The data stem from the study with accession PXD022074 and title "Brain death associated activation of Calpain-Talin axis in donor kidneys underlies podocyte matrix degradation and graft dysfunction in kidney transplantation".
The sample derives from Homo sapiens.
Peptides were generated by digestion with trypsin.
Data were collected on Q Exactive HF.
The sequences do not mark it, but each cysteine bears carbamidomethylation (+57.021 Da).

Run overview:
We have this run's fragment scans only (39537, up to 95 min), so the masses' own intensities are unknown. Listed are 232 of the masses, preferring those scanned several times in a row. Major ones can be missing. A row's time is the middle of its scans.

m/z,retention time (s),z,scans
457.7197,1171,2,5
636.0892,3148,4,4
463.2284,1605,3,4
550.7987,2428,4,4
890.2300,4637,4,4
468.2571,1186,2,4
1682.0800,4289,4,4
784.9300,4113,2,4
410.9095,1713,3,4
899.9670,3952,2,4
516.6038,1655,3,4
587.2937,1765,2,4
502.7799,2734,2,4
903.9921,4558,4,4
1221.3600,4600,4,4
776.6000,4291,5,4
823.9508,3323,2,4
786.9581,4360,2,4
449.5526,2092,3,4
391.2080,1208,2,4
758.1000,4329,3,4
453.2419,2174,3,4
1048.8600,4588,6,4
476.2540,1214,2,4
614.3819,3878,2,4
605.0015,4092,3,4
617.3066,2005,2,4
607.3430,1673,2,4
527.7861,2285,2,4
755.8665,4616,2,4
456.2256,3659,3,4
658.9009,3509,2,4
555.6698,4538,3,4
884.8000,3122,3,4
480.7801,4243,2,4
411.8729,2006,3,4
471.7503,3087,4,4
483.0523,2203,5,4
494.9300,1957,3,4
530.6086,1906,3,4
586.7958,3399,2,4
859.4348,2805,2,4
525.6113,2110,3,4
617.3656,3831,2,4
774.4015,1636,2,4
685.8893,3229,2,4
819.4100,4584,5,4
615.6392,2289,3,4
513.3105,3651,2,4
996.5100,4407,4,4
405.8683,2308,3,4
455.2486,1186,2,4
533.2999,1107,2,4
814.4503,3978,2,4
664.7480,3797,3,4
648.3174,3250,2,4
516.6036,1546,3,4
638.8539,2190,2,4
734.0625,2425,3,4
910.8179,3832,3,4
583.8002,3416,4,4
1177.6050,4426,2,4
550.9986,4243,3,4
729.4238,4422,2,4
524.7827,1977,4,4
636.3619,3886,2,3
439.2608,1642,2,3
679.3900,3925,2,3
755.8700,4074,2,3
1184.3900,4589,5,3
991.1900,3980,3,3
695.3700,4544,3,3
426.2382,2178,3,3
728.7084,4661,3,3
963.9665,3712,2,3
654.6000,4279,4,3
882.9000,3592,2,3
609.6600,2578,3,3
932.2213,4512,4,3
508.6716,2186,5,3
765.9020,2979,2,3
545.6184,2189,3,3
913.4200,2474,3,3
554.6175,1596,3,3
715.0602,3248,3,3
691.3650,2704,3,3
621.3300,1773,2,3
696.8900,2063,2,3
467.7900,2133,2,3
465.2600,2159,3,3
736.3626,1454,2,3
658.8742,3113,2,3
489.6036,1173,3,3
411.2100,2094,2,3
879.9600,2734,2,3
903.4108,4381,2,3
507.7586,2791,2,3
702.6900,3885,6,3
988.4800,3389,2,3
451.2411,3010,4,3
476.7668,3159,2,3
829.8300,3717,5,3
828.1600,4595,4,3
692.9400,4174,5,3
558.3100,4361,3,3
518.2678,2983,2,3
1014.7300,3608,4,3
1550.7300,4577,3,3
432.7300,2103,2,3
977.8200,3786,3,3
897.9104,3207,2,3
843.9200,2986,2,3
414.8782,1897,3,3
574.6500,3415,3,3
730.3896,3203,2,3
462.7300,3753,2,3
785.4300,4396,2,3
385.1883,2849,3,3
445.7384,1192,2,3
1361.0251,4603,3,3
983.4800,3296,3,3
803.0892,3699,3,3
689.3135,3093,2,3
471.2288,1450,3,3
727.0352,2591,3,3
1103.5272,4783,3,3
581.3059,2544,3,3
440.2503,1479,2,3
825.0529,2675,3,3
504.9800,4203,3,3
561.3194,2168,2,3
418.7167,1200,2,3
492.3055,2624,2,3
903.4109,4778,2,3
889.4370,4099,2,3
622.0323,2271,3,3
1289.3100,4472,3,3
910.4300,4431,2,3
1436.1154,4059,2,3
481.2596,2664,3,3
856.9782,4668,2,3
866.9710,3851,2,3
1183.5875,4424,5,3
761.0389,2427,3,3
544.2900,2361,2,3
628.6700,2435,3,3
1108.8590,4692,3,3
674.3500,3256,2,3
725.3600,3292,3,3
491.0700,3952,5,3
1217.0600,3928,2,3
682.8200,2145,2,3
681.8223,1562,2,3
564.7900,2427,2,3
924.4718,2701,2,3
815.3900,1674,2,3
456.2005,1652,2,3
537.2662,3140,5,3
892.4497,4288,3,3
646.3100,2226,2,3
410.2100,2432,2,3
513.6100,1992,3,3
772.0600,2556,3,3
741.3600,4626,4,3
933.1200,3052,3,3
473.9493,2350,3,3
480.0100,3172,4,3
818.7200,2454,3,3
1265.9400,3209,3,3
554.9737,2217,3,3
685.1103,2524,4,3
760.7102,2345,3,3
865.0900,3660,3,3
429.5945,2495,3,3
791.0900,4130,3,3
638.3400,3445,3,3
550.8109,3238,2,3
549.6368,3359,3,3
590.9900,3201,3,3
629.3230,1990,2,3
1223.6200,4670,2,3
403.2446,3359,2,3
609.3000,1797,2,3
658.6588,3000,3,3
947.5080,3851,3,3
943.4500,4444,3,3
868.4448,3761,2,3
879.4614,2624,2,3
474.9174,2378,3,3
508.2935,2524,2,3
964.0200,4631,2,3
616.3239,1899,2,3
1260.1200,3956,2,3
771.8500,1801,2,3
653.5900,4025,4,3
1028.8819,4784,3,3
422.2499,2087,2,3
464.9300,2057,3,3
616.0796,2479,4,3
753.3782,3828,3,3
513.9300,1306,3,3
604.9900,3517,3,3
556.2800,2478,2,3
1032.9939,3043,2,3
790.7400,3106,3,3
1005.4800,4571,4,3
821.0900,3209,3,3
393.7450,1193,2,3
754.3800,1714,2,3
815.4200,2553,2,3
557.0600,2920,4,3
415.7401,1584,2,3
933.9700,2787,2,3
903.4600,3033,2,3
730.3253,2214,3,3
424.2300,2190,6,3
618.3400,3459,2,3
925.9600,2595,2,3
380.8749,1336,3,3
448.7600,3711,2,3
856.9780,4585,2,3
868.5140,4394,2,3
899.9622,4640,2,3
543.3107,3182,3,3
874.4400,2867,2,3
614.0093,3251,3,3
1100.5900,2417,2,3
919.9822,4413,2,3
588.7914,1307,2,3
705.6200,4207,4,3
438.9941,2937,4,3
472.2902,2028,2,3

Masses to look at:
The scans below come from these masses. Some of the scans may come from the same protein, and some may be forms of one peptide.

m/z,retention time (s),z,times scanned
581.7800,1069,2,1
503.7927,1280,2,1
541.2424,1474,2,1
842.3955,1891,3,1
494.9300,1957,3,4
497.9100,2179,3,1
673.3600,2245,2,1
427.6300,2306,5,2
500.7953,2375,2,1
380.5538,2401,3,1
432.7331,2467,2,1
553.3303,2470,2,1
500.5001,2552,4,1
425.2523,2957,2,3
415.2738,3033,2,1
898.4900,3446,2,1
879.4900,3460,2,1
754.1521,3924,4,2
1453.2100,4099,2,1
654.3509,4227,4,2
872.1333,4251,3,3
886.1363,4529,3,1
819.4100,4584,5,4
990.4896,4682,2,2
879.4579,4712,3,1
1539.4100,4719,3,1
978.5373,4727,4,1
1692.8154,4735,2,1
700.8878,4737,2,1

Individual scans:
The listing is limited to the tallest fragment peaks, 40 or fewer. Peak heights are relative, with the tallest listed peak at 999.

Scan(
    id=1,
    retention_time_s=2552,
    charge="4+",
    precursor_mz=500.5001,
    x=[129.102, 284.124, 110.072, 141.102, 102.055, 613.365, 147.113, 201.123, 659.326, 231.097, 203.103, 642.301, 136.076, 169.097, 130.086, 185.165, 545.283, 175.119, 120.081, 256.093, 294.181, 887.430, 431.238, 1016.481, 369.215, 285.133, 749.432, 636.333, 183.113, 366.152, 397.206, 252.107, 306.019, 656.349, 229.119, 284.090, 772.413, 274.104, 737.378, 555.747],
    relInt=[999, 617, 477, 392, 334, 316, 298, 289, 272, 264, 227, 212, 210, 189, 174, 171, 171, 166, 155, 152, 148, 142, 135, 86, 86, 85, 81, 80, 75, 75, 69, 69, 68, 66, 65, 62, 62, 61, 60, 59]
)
Ranking:
1) PADLKEVTEEDLNNHFK - 99%
Protein: 3-hydroxyisobutyryl-CoA hydrolase, mitochondrial (HIBCH, Q6NVY1)
Ion assignments:
102.055  imm. E
110.072  imm. H
120.081  imm. F
129.102  y1-H2O+
130.086  y1-NH3+
141.102  a2+
147.113  y1+
169.097  b2+
183.113  VT-H2O internal
201.123  VT internal
203.103  TE-CO internal
229.119  DL internal
231.097  TE internal
252.107  NH internal
284.124  b3+
285.133  HF internal
294.181  y2+
366.152  NNH internal
369.215  a4+
397.206  b4+
431.238  y3+
545.283  y4+
636.333  b6-H2O+
642.301  y5-NH3+
659.326  y5+
772.413  y6+
887.430  y7+
1016.481  y8+

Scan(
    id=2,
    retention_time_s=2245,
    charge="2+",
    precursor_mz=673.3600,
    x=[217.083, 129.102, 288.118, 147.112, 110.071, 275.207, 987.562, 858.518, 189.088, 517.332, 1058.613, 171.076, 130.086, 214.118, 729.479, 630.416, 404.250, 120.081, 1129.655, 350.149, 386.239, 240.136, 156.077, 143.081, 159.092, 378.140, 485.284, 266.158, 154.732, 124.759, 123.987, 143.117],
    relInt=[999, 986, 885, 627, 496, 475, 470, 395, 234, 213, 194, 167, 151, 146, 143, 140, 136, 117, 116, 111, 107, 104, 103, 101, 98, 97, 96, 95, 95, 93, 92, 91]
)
Ranking:
1) TDAAEEVLLEKK - 99%
Protein: 3-hydroxyisobutyryl-CoA hydrolase, mitochondrial (HIBCH, Q6NVY1)
Ion assignments:
129.102  y1-H2O+
130.086  y1-NH3+
143.081  AA internal
147.112  y1+
189.088  a2+
217.083  b2+
275.207  y2+
288.118  b3+
386.239  y3-H2O+
404.250  y3+
485.284  y8-H2O++
517.332  y4+
630.416  y5+
729.479  y6+
858.518  y7+
987.562  y8+
1058.613  y9+
1129.655  y10+

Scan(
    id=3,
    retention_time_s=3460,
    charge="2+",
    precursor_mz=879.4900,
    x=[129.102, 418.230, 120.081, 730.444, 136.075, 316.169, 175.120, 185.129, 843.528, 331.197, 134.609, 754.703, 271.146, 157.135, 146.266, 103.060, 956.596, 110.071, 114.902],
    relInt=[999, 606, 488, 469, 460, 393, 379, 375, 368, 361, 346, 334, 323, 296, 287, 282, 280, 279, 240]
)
Ranking:
1) LAMLEEDLLALKSPSK - 90%
Protein: 3-hydroxyisobutyryl-CoA hydrolase, mitochondrial (HIBCH, Q6NVY1)
Ion assignments:
129.102  y1-H2O+
157.135  a2+
185.129  b2+
316.169  b3+
331.197  y3+
418.230  y4+
730.444  y7+
843.528  y8+

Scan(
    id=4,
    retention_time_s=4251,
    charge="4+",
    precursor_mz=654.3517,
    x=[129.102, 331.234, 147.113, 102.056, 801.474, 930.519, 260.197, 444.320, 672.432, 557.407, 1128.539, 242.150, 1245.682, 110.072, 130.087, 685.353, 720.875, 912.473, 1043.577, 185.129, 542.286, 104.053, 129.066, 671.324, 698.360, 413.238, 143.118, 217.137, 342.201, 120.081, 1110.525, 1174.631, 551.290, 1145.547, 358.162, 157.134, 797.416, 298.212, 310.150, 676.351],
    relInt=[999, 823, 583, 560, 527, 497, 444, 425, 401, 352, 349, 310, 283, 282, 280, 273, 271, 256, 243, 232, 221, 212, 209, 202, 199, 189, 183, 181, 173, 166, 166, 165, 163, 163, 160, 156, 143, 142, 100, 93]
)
Ranking:
1) AGIATHFVDSEKLAMLEEDLLALK - 99%
Protein: 3-hydroxyisobutyryl-CoA hydrolase, mitochondrial (HIBCH, Q6NVY1)
Ion assignments:
102.056  imm. E
104.053  imm. M
110.072  imm. H
120.081  imm. F
129.066  b2+
129.102  y1-H2O+
130.087  y1-NH3+
147.113  y1+
157.134  IA-CO internal
185.129  IA internal
242.150  b3+
260.197  y2+
298.212  LLA internal
310.150  ATH internal
331.234  y3+
342.201  DLL internal
358.162  EDL internal
413.238  DLLA internal
444.320  y4+
551.290  b6+
557.407  y5+
672.432  y6+
676.351  b13-H2O++
685.353  b13++
698.360  b7+
720.875  b14++
797.416  b8+
801.474  y7+
912.473  b9+
930.519  y8+
1110.525  b11-H2O+
1128.539  b11+
1174.631  y10+
1245.682  y11+

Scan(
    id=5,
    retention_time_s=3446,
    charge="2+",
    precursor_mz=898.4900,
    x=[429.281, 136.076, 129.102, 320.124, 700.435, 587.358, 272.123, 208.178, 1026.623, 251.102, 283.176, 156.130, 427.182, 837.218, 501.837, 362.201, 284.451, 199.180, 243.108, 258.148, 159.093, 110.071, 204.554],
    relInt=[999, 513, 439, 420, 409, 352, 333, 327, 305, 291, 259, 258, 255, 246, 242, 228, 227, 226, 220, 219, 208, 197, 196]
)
Ranking:
1) YSSFGDLVQVLGTPGKK - 90%
Protein: NHL repeat-containing protein 3 (NHLRC3, Q5JS37)
Ion assignments:
129.102  y1-H2O+
136.076  imm. Y
251.102  b2+
283.176  PGK internal
320.124  b3-H2O+
429.281  y4+
700.435  y7+
1026.623  y10+

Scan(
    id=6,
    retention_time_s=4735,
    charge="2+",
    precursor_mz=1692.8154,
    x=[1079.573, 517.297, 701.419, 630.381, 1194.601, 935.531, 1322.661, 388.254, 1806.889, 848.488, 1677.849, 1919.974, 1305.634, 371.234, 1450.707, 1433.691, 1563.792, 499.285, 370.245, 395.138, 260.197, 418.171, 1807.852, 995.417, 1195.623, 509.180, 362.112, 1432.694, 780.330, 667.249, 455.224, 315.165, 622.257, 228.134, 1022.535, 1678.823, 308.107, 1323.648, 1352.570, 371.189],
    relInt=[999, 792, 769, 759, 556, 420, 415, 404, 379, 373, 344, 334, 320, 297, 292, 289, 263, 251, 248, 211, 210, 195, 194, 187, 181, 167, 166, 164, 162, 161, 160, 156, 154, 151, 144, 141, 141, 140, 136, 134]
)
Ranking:
1) INSCFSANTVEEIIENLQQDGSSFALEQLK - 99%
Protein: 3-hydroxyisobutyryl-CoA hydrolase, mitochondrial (HIBCH, Q6NVY1)
Ion assignments:
228.134  b2+
260.197  y2+
308.107  CF internal
315.165  b3+
362.112  NSC internal
370.245  y3-H2O+
371.189  LEQ internal
371.234  y3-NH3+
388.254  y3+
395.138  SCF internal
499.285  y4-H2O+
509.180  NSCF internal
517.297  y4+
622.257  b5+
630.381  y5+
701.419  y6+
780.330  b7+
848.488  y7+
935.531  y8+
995.417  b9+
1022.535  y9+
1079.573  y10+
1194.601  y11+
1195.623  y21++
1305.634  y12-NH3+
1322.661  y12+
1352.570  b12+
1432.694  y13-H2O+
1433.691  y13-NH3+
1450.707  y13+
1563.792  y14+
1677.849  y15+
1806.889  y16+
1919.974  y17+

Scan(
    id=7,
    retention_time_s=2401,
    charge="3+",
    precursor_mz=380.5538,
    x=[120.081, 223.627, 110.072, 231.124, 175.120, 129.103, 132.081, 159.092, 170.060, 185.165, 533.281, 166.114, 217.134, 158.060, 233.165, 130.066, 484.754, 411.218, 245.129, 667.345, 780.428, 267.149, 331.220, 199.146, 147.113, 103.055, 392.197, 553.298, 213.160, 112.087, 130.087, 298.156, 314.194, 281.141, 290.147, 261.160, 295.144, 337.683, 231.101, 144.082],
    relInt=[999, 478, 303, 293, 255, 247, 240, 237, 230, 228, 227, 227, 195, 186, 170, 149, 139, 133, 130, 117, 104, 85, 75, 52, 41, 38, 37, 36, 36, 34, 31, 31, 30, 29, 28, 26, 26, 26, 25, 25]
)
Ranking:
1) FLVLNYKDK - 99%
Protein: Prostaglandin reductase 2 (PTGR2, Q8N8N7)
Ion assignments:
120.081  imm. F
129.103  y1-H2O+
130.087  y1-NH3+
147.113  y1+
233.165  a2+
261.160  b2+
553.298  y4+
667.345  y5+
780.428  y6+

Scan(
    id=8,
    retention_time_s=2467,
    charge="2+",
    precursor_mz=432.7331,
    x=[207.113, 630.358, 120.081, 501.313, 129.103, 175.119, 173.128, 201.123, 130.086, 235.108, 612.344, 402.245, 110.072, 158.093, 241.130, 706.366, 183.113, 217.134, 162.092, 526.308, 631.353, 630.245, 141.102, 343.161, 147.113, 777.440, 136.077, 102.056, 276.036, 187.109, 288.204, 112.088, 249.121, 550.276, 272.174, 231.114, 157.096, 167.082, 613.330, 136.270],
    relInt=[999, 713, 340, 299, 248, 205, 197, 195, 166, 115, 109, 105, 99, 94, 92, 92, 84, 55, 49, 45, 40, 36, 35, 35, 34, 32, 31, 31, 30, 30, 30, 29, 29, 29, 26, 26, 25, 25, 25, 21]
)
Ranking:
1) SFEVNLR - 99%
Protein: L-xylulose reductase (DCXR, Q7Z4W1)
Ion assignments:
102.056  imm. E
112.088  imm. R-NH3
120.081  imm. F
158.093  y1-NH3+
175.119  y1+
207.113  a2+
235.108  b2+
288.204  y2+
343.161  EVN internal
402.245  y3+
501.313  y4+
612.344  y5-H2O+
613.330  y5-NH3+
630.358  y5+

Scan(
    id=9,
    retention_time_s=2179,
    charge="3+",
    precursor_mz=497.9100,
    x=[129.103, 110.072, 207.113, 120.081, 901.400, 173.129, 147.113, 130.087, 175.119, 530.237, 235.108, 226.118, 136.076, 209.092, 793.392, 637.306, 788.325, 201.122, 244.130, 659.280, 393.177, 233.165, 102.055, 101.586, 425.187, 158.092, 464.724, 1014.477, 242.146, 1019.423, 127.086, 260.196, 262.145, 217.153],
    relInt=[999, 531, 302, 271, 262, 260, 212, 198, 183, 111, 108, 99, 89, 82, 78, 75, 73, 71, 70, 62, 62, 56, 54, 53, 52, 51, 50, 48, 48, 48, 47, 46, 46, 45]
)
Ranking:
1) DKSFILEEHMDK - 99%
Protein: 3-hydroxyisobutyryl-CoA hydrolase, mitochondrial (HIBCH, Q6NVY1)
Ion assignments:
102.055  imm. E
110.072  imm. H
120.081  imm. F
129.103  y1-H2O+
130.087  y1-NH3+
147.113  y1+
207.113  SF-CO internal
226.118  b2-H2O+
235.108  SF internal
244.130  b2+
262.145  y2+
393.177  y3+
530.237  y4+
659.280  y5+
788.325  y6+
901.400  y7+
1014.477  y8+

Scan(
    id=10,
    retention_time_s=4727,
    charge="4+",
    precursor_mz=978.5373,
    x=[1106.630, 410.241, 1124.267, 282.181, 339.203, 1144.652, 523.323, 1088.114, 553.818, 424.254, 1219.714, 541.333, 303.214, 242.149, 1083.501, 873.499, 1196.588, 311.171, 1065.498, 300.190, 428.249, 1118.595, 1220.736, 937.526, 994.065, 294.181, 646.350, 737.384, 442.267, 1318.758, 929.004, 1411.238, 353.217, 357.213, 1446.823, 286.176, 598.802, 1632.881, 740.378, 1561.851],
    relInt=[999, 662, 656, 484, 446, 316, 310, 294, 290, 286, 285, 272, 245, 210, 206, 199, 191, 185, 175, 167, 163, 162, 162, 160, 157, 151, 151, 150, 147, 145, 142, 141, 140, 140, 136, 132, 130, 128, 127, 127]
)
Ranking:
1) LSVVAAPPVGSIGECSVISTIQLADQVLPHLLEVDRK - 90%
Protein: NHL repeat-containing protein 3 (NHLRC3, Q5JS37)
Ion assignments:
242.149  IQ internal
282.181  b3-H2O+
286.176  SVV internal
294.181  PPV internal
300.190  b3+
303.214  y2+
339.203  VAAP internal
357.213  SVVA internal
428.249  y7-NH3++
523.323  b6-H2O+
541.333  b6+
553.818  y9++
646.350  y5+
873.499  y15++
929.004  y16-NH3++
937.526  y16++
994.065  y17++
1088.114  y19++
1106.630  y9+
1124.267  y31+++
1144.652  y20++
1219.714  y10+
1446.823  y12+
1561.851  y13+

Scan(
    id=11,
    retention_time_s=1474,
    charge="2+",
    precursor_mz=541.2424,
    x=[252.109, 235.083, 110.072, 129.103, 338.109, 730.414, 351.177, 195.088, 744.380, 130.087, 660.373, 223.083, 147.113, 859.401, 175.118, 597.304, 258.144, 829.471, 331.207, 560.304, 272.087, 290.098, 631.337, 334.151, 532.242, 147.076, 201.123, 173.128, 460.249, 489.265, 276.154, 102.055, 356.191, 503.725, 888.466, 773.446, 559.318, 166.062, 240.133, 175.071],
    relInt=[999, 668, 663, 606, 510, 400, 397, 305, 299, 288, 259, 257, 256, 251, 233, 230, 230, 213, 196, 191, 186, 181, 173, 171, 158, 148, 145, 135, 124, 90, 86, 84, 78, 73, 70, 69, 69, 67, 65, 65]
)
Ranking:
1) [Formyl]-GHDFHEGVR - 85%
Protein: 3-hydroxyisobutyryl-CoA hydrolase, mitochondrial (HIBCH, Q6NVY1)
Ion assignments:
102.055  imm. E
110.072  imm. H
175.118  y1+
195.088  a2+
223.083  b2+
331.207  y3+
338.109  b3+
460.249  y4+
532.242  precursor-H2O++
597.304  y5+
744.380  y6+
859.401  y7+

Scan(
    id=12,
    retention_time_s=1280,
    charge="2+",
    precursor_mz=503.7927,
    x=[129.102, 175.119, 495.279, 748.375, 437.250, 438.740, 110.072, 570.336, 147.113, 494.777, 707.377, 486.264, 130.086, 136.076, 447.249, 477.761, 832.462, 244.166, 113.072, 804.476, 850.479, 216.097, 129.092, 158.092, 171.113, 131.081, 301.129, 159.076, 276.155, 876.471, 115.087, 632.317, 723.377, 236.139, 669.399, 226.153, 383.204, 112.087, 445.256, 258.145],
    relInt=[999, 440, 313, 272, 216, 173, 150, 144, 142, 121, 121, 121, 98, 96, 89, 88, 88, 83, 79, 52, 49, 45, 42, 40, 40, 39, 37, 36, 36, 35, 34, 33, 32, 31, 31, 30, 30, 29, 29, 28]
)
Ranking:
1) LKGRDVYR - 98%
Protein: 3-hydroxyisobutyryl-CoA hydrolase, mitochondrial (HIBCH, Q6NVY1)
Ion assignments:
112.087  imm. R-NH3
136.076  imm. Y
158.092  y1-NH3+
175.119  y1+
383.204  y6++
437.250  y3+
438.740  y7-NH3++
447.249  y7++
495.279  precursor-NH3++
570.336  b5+
669.399  b6+
748.375  y6-NH3+
804.476  a7+
832.462  b7+
876.471  y7-NH3+

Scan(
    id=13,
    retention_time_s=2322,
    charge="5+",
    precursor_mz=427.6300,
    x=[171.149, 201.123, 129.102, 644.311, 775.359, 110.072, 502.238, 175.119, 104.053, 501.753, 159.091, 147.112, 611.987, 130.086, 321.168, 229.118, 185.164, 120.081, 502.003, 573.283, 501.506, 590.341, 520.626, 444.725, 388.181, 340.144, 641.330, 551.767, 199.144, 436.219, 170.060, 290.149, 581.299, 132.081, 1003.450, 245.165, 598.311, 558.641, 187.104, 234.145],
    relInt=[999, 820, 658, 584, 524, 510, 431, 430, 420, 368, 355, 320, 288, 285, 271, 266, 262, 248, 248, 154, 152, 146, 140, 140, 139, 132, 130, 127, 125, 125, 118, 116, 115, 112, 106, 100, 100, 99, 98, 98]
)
Ranking: unassigned

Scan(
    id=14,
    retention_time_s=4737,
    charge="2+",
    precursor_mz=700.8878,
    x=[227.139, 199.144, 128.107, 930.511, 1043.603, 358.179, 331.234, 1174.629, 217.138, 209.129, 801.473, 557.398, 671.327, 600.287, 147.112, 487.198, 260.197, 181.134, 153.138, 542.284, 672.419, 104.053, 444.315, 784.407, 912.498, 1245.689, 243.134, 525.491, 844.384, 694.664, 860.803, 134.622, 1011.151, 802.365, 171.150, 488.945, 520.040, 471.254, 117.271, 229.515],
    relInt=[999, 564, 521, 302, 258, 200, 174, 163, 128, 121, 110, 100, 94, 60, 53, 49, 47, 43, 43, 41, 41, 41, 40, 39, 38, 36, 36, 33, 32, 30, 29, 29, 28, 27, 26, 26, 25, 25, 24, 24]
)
Compared with scan 4, the neutral mass is about 1213.62 Da lighter. Shared peaks include scan 4's y3+, y4+, y5+, y6+, y7+, y8+, y10+ and y11+.
Ranking:
1) [Acetyl]-LAMLEEDLLALK - 85%
Protein: 3-hydroxyisobutyryl-CoA hydrolase, mitochondrial (HIBCH, Q6NVY1)
Ion assignments:
104.053  imm. M
128.107  a1+
147.112  y1+
199.144  a2+
209.129  b2-H2O+
227.139  b2+
243.134  LE internal
260.197  y2+
331.234  y3+
358.179  b3+
444.315  y4+
557.398  y5+
672.419  y6+
801.473  y7+
844.384  b7+
912.498  y8-H2O+
930.511  y8+
1043.603  y9+
1174.629  y10+
1245.689  y11+

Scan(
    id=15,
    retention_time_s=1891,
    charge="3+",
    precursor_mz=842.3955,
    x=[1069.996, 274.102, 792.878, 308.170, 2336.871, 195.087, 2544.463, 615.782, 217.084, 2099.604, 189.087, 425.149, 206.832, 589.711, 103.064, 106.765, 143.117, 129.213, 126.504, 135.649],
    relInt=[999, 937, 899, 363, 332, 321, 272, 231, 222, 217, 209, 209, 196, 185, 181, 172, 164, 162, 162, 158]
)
Ranking:
1) SEGLSMAQHPGLSSGPEKERQNEG - 60%
Protein: rRNA methyltransferase 1, mitochondrial (MRM1, Q6IN84), if the peptide is right
Ion assignments:
189.087  a2+
217.084  b2+
274.102  b3+
615.782  y11++
792.878  y15++
1069.996  y20++

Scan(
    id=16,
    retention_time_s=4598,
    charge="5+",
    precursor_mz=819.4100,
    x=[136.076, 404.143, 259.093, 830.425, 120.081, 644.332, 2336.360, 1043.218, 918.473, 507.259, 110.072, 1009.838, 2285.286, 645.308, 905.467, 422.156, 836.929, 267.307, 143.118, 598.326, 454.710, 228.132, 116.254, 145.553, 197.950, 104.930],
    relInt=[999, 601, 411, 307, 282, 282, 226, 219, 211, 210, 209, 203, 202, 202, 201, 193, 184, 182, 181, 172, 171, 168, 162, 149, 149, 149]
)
Ranking:
1) EEYMLNNAVGSCQKPYVALIHGITMGGGVGLSVHGQFR as its M+3 isotope - 40%
2) EEYMLNN[Deamidated]AVGSCQKPYVALIHGITMGGGVGLSVHGQFR as its M+2 isotope - 5%
3) EEYMLN[Deamidated]NAVGSCQKPYVALIHGITMGGGVGLSVHGQFR as its M+2 isotope - 5%
Either deamidation, or the instrument picked a heavier isotope.
Protein: 3-hydroxyisobutyryl-CoA hydrolase, mitochondrial (HIBCH, Q6NVY1), if the peptide is right
Ion assignments for the first candidate:
110.072  imm. H
120.081  imm. F
136.076  imm. Y
259.093  b2+
404.143  b3-H2O+
422.156  b3+
507.259  y4+
598.326  y12-H2O++
644.332  y5+
830.425  y7+
836.929  y17++
905.467  y18++

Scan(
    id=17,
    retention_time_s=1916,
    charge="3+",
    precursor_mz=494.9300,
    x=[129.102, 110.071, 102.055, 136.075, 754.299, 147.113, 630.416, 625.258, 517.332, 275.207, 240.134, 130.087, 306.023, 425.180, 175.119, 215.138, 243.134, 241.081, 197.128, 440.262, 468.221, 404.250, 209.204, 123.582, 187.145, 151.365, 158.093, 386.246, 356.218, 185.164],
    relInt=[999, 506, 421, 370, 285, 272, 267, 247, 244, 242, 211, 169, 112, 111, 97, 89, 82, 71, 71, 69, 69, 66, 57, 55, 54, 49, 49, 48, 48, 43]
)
Against scan 2, this peptide measures about 137.06 Da heavier. Recurring here: scan 2's y1+, y2+, y3+, y4+ and y5+. Shifted by that mass: that scan's b3+ to 425.180 (b4+ here).
Ranking:
1) HTDAAEEVLLEKK - 99%
Protein: 3-hydroxyisobutyryl-CoA hydrolase, mitochondrial (HIBCH, Q6NVY1)
Ion assignments:
102.055  imm. E
110.071  imm. H
129.102  y1-H2O+
130.087  y1-NH3+
147.113  y1+
215.138  LE-CO internal
243.134  LE internal
275.207  y2+
356.218  LLE internal
404.250  y3+
425.180  b4+
517.332  y4+
625.258  b6+
630.416  y5+
754.299  b7+

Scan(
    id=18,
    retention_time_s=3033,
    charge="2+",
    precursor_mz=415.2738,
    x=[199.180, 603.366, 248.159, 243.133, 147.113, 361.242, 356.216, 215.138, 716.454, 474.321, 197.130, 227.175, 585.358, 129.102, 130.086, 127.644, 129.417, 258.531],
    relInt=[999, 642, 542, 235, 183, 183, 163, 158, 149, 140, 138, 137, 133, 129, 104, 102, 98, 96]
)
Ranking:
1) LLELLTK - 95%
Protein: Myeloid differentiation primary response protein MyD88 (MYD88, Q99836) (or a close relative)
Ion assignments:
129.102  y1-H2O+
130.086  y1-NH3+
147.113  y1+
197.130  LT-H2O internal
199.180  a2+
215.138  LT internal
227.175  b2+
243.133  LE internal
248.159  y2+
356.216  b3+
361.242  y3+
474.321  y4+
585.358  y5-H2O+
603.366  y5+
716.454  y6+

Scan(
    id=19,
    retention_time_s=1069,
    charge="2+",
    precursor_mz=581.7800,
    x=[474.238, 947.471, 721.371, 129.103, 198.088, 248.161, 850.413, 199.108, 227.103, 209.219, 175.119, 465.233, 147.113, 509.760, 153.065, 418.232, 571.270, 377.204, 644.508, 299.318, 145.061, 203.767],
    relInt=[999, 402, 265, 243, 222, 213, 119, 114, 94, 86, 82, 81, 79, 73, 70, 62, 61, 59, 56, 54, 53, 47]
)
Ranking:
1) GSAPESEKETK - 90%
Protein: Mast cell carboxypeptidase A (CPA3, P15088)
Ion assignments:
129.103  y1-H2O+
145.061  b2+
147.113  y1+
198.088  b3-H2O+
199.108  PE-CO internal
227.103  PE internal
248.161  y2+
377.204  y3+
465.233  y8-H2O++
474.238  y8++
509.760  y9++
571.270  PESEK internal
721.371  y6+
850.413  y7+
947.471  y8+

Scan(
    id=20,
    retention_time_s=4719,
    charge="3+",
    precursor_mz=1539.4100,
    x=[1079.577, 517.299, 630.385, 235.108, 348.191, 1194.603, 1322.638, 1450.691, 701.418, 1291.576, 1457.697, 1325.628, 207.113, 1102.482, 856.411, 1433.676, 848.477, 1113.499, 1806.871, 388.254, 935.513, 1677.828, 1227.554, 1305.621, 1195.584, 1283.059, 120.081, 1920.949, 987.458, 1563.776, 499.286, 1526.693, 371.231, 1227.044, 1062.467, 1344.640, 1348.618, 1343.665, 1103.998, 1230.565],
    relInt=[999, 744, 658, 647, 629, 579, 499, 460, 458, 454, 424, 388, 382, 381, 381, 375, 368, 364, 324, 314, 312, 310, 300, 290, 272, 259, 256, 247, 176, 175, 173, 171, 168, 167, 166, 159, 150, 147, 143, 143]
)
Ranking:
1) SFILEEHMDKINSCFSANTVEEIIENLQQDGSSFALEQLK as its M+2 isotope - 80%
2) SFILEEHMDKINSCFSAN[Deamidated]TVEEIIENLQQDGSSFALEQLK as its M+1 isotope - 15%
Either deamidation, or the instrument picked a heavier isotope.
Protein: 3-hydroxyisobutyryl-CoA hydrolase, mitochondrial (HIBCH, Q6NVY1)
Ion assignments for the first candidate:
120.081  imm. F
207.113  a2+
235.108  b2+
348.191  b3+
371.231  y3-NH3+
388.254  y3+
499.286  y4-H2O+
517.299  y4+
630.385  y5+
701.418  y6+
848.477  y7+
856.411  b7+
935.513  y8+
987.458  b8+
1062.467  b18++
1079.577  y10+
1102.482  b9+
1103.998  b19-H2O++
1194.603  y11+
1195.584  y21++
1227.044  b21++
1227.554  b21++ 13C
1230.565  b10+
1283.059  b22-NH3++
1291.576  b22++
1305.621  y12-NH3+
1322.638  y12+
1325.628  b11-H2O+
1343.665  b11+
1433.676  y13-NH3+
1450.691  y13+
1457.697  b12+
1526.693  b13-H2O+
1563.776  y14+
1677.828  y15+
1806.871  y16+

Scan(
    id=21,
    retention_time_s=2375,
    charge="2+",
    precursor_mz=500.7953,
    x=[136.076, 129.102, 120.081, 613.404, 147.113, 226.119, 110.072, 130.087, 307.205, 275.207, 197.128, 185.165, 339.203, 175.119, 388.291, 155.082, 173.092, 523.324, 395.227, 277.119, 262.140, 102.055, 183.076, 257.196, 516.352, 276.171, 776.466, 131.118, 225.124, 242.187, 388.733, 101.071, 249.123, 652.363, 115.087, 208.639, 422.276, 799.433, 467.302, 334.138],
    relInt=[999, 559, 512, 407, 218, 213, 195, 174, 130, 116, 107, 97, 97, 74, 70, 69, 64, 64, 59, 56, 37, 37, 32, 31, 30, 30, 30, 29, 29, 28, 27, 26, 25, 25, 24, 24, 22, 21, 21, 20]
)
Ranking:
1) [Gln->pyro-Glu]-QIYPQLKK - 99%
Protein: 3-hydroxyisobutyryl-CoA hydrolase, mitochondrial (HIBCH, Q6NVY1)
Ion assignments:
101.071  imm. Q
129.102  y1-H2O+
130.087  y1-NH3+
136.076  imm. Y
147.113  y1+
197.128  a2+
225.124  b2+
226.119  PQ internal
242.187  LK internal
257.196  y2-H2O+
275.207  y2+
307.205  y5++
339.203  PQL internal
388.291  y3+
388.733  y6++
467.302  PQLK internal
516.352  y4+
613.404  y5+
776.466  y6+

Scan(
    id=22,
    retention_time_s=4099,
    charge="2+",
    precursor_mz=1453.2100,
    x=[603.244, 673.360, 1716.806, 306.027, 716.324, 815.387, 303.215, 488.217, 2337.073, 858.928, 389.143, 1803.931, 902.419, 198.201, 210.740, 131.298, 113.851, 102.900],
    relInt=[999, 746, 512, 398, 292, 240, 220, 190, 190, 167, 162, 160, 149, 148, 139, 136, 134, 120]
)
Ranking:
1) [Gln->pyro-Glu]-QNYVDLVSSLSPSLESSSQVEPGTDRK - 90%
Protein: Enoyl-CoA delta isomerase 2 (ECI2, O75521)
Ion assignments:
303.215  y2+
389.143  b3+
488.217  b4+
603.244  b5+
673.360  y6+
716.324  b6+
815.387  b7+
858.928  y16++
902.419  b8+
1716.806  y16+

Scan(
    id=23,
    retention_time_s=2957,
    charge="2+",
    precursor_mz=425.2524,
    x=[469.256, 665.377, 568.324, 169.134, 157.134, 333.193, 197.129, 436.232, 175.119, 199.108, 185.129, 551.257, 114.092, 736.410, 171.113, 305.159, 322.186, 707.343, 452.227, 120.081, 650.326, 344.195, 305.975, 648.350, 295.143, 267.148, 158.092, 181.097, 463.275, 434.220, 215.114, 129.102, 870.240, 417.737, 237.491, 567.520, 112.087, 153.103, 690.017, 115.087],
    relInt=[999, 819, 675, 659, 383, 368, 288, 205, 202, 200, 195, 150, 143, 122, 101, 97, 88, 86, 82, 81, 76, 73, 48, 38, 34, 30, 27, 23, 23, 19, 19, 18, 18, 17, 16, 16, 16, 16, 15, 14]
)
Ranking:
1) IAPVFFR - 99%
Protein: 3-hydroxyisobutyryl-CoA hydrolase, mitochondrial (HIBCH, Q6NVY1)
Ion assignments:
112.087  imm. R-NH3
120.081  imm. F
157.134  a2+
158.092  y1-NH3+
169.134  PV-CO internal
175.119  y1+
185.129  b2+
197.129  PV internal
267.148  FF-CO internal
295.143  FF internal
305.159  y2-NH3+
322.186  y2+
333.193  y5++
344.195  PVF internal
452.227  y3-NH3+
469.256  y3+
568.324  y4+
648.350  y5-NH3+
665.377  y5+
736.410  y6+

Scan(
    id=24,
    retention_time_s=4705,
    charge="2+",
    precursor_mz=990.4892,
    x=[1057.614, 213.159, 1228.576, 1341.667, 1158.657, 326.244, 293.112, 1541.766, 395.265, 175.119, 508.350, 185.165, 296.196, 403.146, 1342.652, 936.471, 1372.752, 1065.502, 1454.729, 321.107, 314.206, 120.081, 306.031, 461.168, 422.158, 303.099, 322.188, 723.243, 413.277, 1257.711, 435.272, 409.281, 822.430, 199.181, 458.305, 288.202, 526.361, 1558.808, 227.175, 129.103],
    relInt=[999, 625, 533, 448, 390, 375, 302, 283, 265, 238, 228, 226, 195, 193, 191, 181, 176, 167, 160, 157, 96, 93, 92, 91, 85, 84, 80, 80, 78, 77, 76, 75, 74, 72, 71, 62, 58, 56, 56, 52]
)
Ranking:
1) [Acetyl]-DYTGEDVTPQNFLAVLR - 75%
Protein: Legumain (LGMN, Q99538), if the peptide is right
Ion assignments:
120.081  imm. F
175.119  y1+
185.165  VL-CO internal
213.159  VL internal
288.202  y2+
293.112  a2+
303.099  b2-H2O+
321.107  b2+
403.146  TGED internal
422.158  b3+
458.305  y4+
461.168  b4-H2O+
723.243  b6+
1057.614  y9+
1158.657  y10+
1257.711  y11+
1372.752  y12+
1541.766  y14-NH3+
1558.808  y14+

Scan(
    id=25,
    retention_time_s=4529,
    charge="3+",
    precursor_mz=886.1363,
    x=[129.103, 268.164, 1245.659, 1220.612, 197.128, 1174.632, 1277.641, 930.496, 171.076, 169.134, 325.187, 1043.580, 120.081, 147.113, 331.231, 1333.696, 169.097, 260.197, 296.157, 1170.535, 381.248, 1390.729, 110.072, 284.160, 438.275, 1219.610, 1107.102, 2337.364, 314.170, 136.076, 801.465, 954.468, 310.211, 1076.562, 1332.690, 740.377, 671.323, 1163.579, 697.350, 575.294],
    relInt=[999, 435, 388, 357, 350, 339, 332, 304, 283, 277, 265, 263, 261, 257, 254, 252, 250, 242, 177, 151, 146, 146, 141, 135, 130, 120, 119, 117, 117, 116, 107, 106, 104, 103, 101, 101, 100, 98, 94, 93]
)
Against scan 4, this peptide measures about 42.01 Da heavier. Shared peaks include that scan's y1+, y2+, y3+, y7+, y10+ and y11+. Shifted by that mass: that scan's b2+ to 171.076, b3+ to 284.160, b7+ to 740.377, b9+ to 954.468, b11+ to 1170.535.
Ranking:
1) [Acetyl]-AGIATHFVDSEKLAMLEEDLLALK - 80%
Protein: 3-hydroxyisobutyryl-CoA hydrolase, mitochondrial (HIBCH, Q6NVY1), if the peptide is right
Ion assignments:
110.072  imm. H
120.081  imm. F
129.103  y1-H2O+
147.113  y1+
171.076  b2+
260.197  y2+
284.160  b3+
331.231  y3+
575.294  b6-H2O+
697.350  b13-H2O++
740.377  b7+
801.465  y7+
930.496  y8+
954.468  b9+
1043.580  y9+
1163.579  b21++
1170.535  b11+
1174.632  y10+
1245.659  y11+

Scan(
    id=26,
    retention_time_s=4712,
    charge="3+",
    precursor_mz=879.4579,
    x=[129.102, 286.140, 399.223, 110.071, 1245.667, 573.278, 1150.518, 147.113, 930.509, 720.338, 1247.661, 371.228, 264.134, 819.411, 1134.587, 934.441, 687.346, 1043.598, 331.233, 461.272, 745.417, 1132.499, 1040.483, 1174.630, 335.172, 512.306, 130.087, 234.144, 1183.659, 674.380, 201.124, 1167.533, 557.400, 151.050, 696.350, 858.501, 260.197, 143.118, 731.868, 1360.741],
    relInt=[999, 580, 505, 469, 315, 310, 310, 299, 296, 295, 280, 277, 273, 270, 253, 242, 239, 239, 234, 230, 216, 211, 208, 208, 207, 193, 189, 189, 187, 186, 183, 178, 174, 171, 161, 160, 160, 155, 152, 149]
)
Ranking: no confident match

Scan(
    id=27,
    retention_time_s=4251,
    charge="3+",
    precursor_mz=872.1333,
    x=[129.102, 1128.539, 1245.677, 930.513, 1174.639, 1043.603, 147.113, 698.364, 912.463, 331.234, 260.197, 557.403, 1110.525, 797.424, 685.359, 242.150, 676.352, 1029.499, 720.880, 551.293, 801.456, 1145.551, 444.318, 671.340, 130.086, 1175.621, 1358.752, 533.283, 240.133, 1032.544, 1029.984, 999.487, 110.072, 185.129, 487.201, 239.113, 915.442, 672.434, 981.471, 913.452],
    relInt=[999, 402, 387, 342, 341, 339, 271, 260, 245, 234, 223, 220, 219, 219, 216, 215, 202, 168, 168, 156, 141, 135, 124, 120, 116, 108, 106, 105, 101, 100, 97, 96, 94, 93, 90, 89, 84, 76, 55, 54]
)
Same neutral mass as scan 4, at another charge and at about the same time. Shared peaks include that scan's y2+, y3+, y4+, y5+, y6+, y8+, y10+ and y11+.
Ranking:
1) AGIATHFVDSEKLAMLEEDLLALK - 99%
Protein: 3-hydroxyisobutyryl-CoA hydrolase, mitochondrial (HIBCH, Q6NVY1)
Ion assignments:
110.072  imm. H
129.102  y1-H2O+
130.086  y1-NH3+
147.113  y1+
185.129  IA internal
239.113  TH internal
242.150  b3+
260.197  y2+
331.234  y3+
444.318  y4+
487.201  LEED internal
533.283  b6-H2O+
551.293  b6+
557.403  y5+
672.434  y6+
676.352  b13-H2O++
685.359  b13++
698.364  b7+
720.880  b14++
797.424  b8+
912.463  b9+
930.513  y8+
981.471  b10-H2O+
999.487  b10+
1029.499  b19++
1032.544  y18++
1043.603  y9+
1110.525  b11-H2O+
1128.539  b11+
1174.639  y10+
1245.677  y11+
1358.752  y12+

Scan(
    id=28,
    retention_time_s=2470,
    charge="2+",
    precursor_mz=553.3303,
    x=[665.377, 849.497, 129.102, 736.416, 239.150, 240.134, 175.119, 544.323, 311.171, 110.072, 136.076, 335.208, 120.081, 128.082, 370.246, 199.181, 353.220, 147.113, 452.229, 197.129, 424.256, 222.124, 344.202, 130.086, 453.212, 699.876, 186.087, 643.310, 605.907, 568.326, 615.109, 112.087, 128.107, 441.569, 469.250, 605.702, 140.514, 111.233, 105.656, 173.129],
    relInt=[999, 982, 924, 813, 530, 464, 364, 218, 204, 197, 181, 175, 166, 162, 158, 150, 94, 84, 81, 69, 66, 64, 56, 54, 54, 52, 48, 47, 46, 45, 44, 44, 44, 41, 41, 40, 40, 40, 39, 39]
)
Against scan 23, this peptide measures about 256.16 Da heavier. Shared peaks include that scan's y1+, y3+, y4+, y5+ and y6+.
Ranking:
1) QKIAPVFFR - 99%
Protein: 3-hydroxyisobutyryl-CoA hydrolase, mitochondrial (HIBCH, Q6NVY1)
Ion assignments:
112.087  imm. R-NH3
120.081  imm. F
175.119  y1+
197.129  PV internal
239.150  b2-H2O+
240.134  b2-NH3+
353.220  b3-NH3+
370.246  b3+
424.256  b4-NH3+
452.229  y3-NH3+
469.250  y3+
544.323  precursor-H2O++
568.326  y4+
665.377  y5+
736.416  y6+
849.497  y7+

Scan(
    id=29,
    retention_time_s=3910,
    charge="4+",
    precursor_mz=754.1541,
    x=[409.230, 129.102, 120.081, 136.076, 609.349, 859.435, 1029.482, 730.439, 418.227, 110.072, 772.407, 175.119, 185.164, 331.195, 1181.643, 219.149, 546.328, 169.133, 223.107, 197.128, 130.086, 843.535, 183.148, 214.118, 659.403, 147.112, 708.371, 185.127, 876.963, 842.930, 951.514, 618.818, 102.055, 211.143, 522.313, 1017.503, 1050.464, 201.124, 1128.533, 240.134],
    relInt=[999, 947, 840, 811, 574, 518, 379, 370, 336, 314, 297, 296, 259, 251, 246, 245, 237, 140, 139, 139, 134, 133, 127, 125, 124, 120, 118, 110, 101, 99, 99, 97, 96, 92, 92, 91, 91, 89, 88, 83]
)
Against scan 27, this peptide measures about 399.21 Da heavier. Recurring here: scan 27's b11+, b19++ and y1+. Shifted by that mass: scan 27's y2+ to 659.403 (y6+ here), y3+ to 730.439 (y7+ here), y4+ to 843.535 (y8+ here).
Ranking:
1) AGIATHFVDSEKLAMLEEDLLALKSPSK - 90%
Protein: 3-hydroxyisobutyryl-CoA hydrolase, mitochondrial (HIBCH, Q6NVY1)
Ion assignments:
102.055  imm. E
110.072  imm. H
120.081  imm. F
129.102  y1-H2O+
130.086  y1-NH3+
147.112  y1+
331.195  y3+
418.227  y4+
546.328  y5+
659.403  y6+
730.439  y7+
842.930  b16++
843.535  y8+
1029.482  b19++
1128.533  b11+

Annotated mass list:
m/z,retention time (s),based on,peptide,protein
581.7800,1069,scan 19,GSAPESEKETK,CPA3
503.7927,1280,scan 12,LKGRDVYR,HIBCH
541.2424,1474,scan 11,[Formyl]-GHDFHEGVR,HIBCH
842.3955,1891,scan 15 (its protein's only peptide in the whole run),SEGLSMAQHPGLSSGPEKERQNEG (uncertain),"MRM1, if the peptide is right (rests on one peptide)"
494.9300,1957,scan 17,HTDAAEEVLLEKK,HIBCH
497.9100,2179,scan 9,DKSFILEEHMDK,HIBCH
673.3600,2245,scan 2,TDAAEEVLLEKK,HIBCH
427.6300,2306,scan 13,unlabelled,-
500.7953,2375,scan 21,[Gln->pyro-Glu]-QIYPQLKK,HIBCH
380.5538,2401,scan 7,FLVLNYKDK,PTGR2
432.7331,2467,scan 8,SFEVNLR,DCXR
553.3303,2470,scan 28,QKIAPVFFR,HIBCH
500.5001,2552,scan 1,PADLKEVTEEDLNNHFK,HIBCH
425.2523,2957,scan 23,IAPVFFR,HIBCH
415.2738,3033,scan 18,LLELLTK,MYD88 (or a close relative)
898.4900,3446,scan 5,YSSFGDLVQVLGTPGKK,NHLRC3
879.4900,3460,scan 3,LAMLEEDLLALKSPSK,HIBCH
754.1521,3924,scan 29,AGIATHFVDSEKLAMLEEDLLALKSPSK,HIBCH
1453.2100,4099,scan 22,[Gln->pyro-Glu]-QNYVDLVSSLSPSLESSSQVEPGTDRK,ECI2
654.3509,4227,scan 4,AGIATHFVDSEKLAMLEEDLLALK,HIBCH
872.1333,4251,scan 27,AGIATHFVDSEKLAMLEEDLLALK,HIBCH
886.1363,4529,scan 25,[Acetyl]-AGIATHFVDSEKLAMLEEDLLALK (uncertain),"HIBCH, if the peptide is right"
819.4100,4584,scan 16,EEYMLNNAVGSCQKPYVALIHGITMGGGVGLSVHGQFR as its M+3 isotope (only a guess),"HIBCH, if the peptide is right"
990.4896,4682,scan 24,[Acetyl]-DYTGEDVTPQNFLAVLR (uncertain),"LGMN, if the peptide is right"
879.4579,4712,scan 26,unlabelled,-
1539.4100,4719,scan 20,SFILEEHMDKINSCFSANTVEEIIENLQQDGSSFALEQLK as its M+2 isotope (uncertain),HIBCH
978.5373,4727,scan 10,LSVVAAPPVGSIGECSVISTIQLADQVLPHLLEVDRK,NHLRC3
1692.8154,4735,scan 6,INSCFSANTVEEIIENLQQDGSSFALEQLK,HIBCH
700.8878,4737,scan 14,[Acetyl]-LAMLEEDLLALK,HIBCH

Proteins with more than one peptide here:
- Scans 1, 2, 3, 4, 6, 9, 11, 12, 14, 17, 20, 21, 23, 27, 28 and 29: 15 peptides of 3-hydroxyisobutyryl-CoA hydrolase, mitochondrial (HIBCH, Q6NVY1). These scans cover residues 31-43, 67-74, 111-119, 202-237, 256-297, 339-347 and 361-377 of its 386 residues. Scans 16 and 25 may belong here too.
- Scans 5 and 10: 2 peptides of NHL repeat-containing protein 3 (NHLRC3, Q5JS37). These scans cover residues 138-154 and 282-318 of its 347 residues.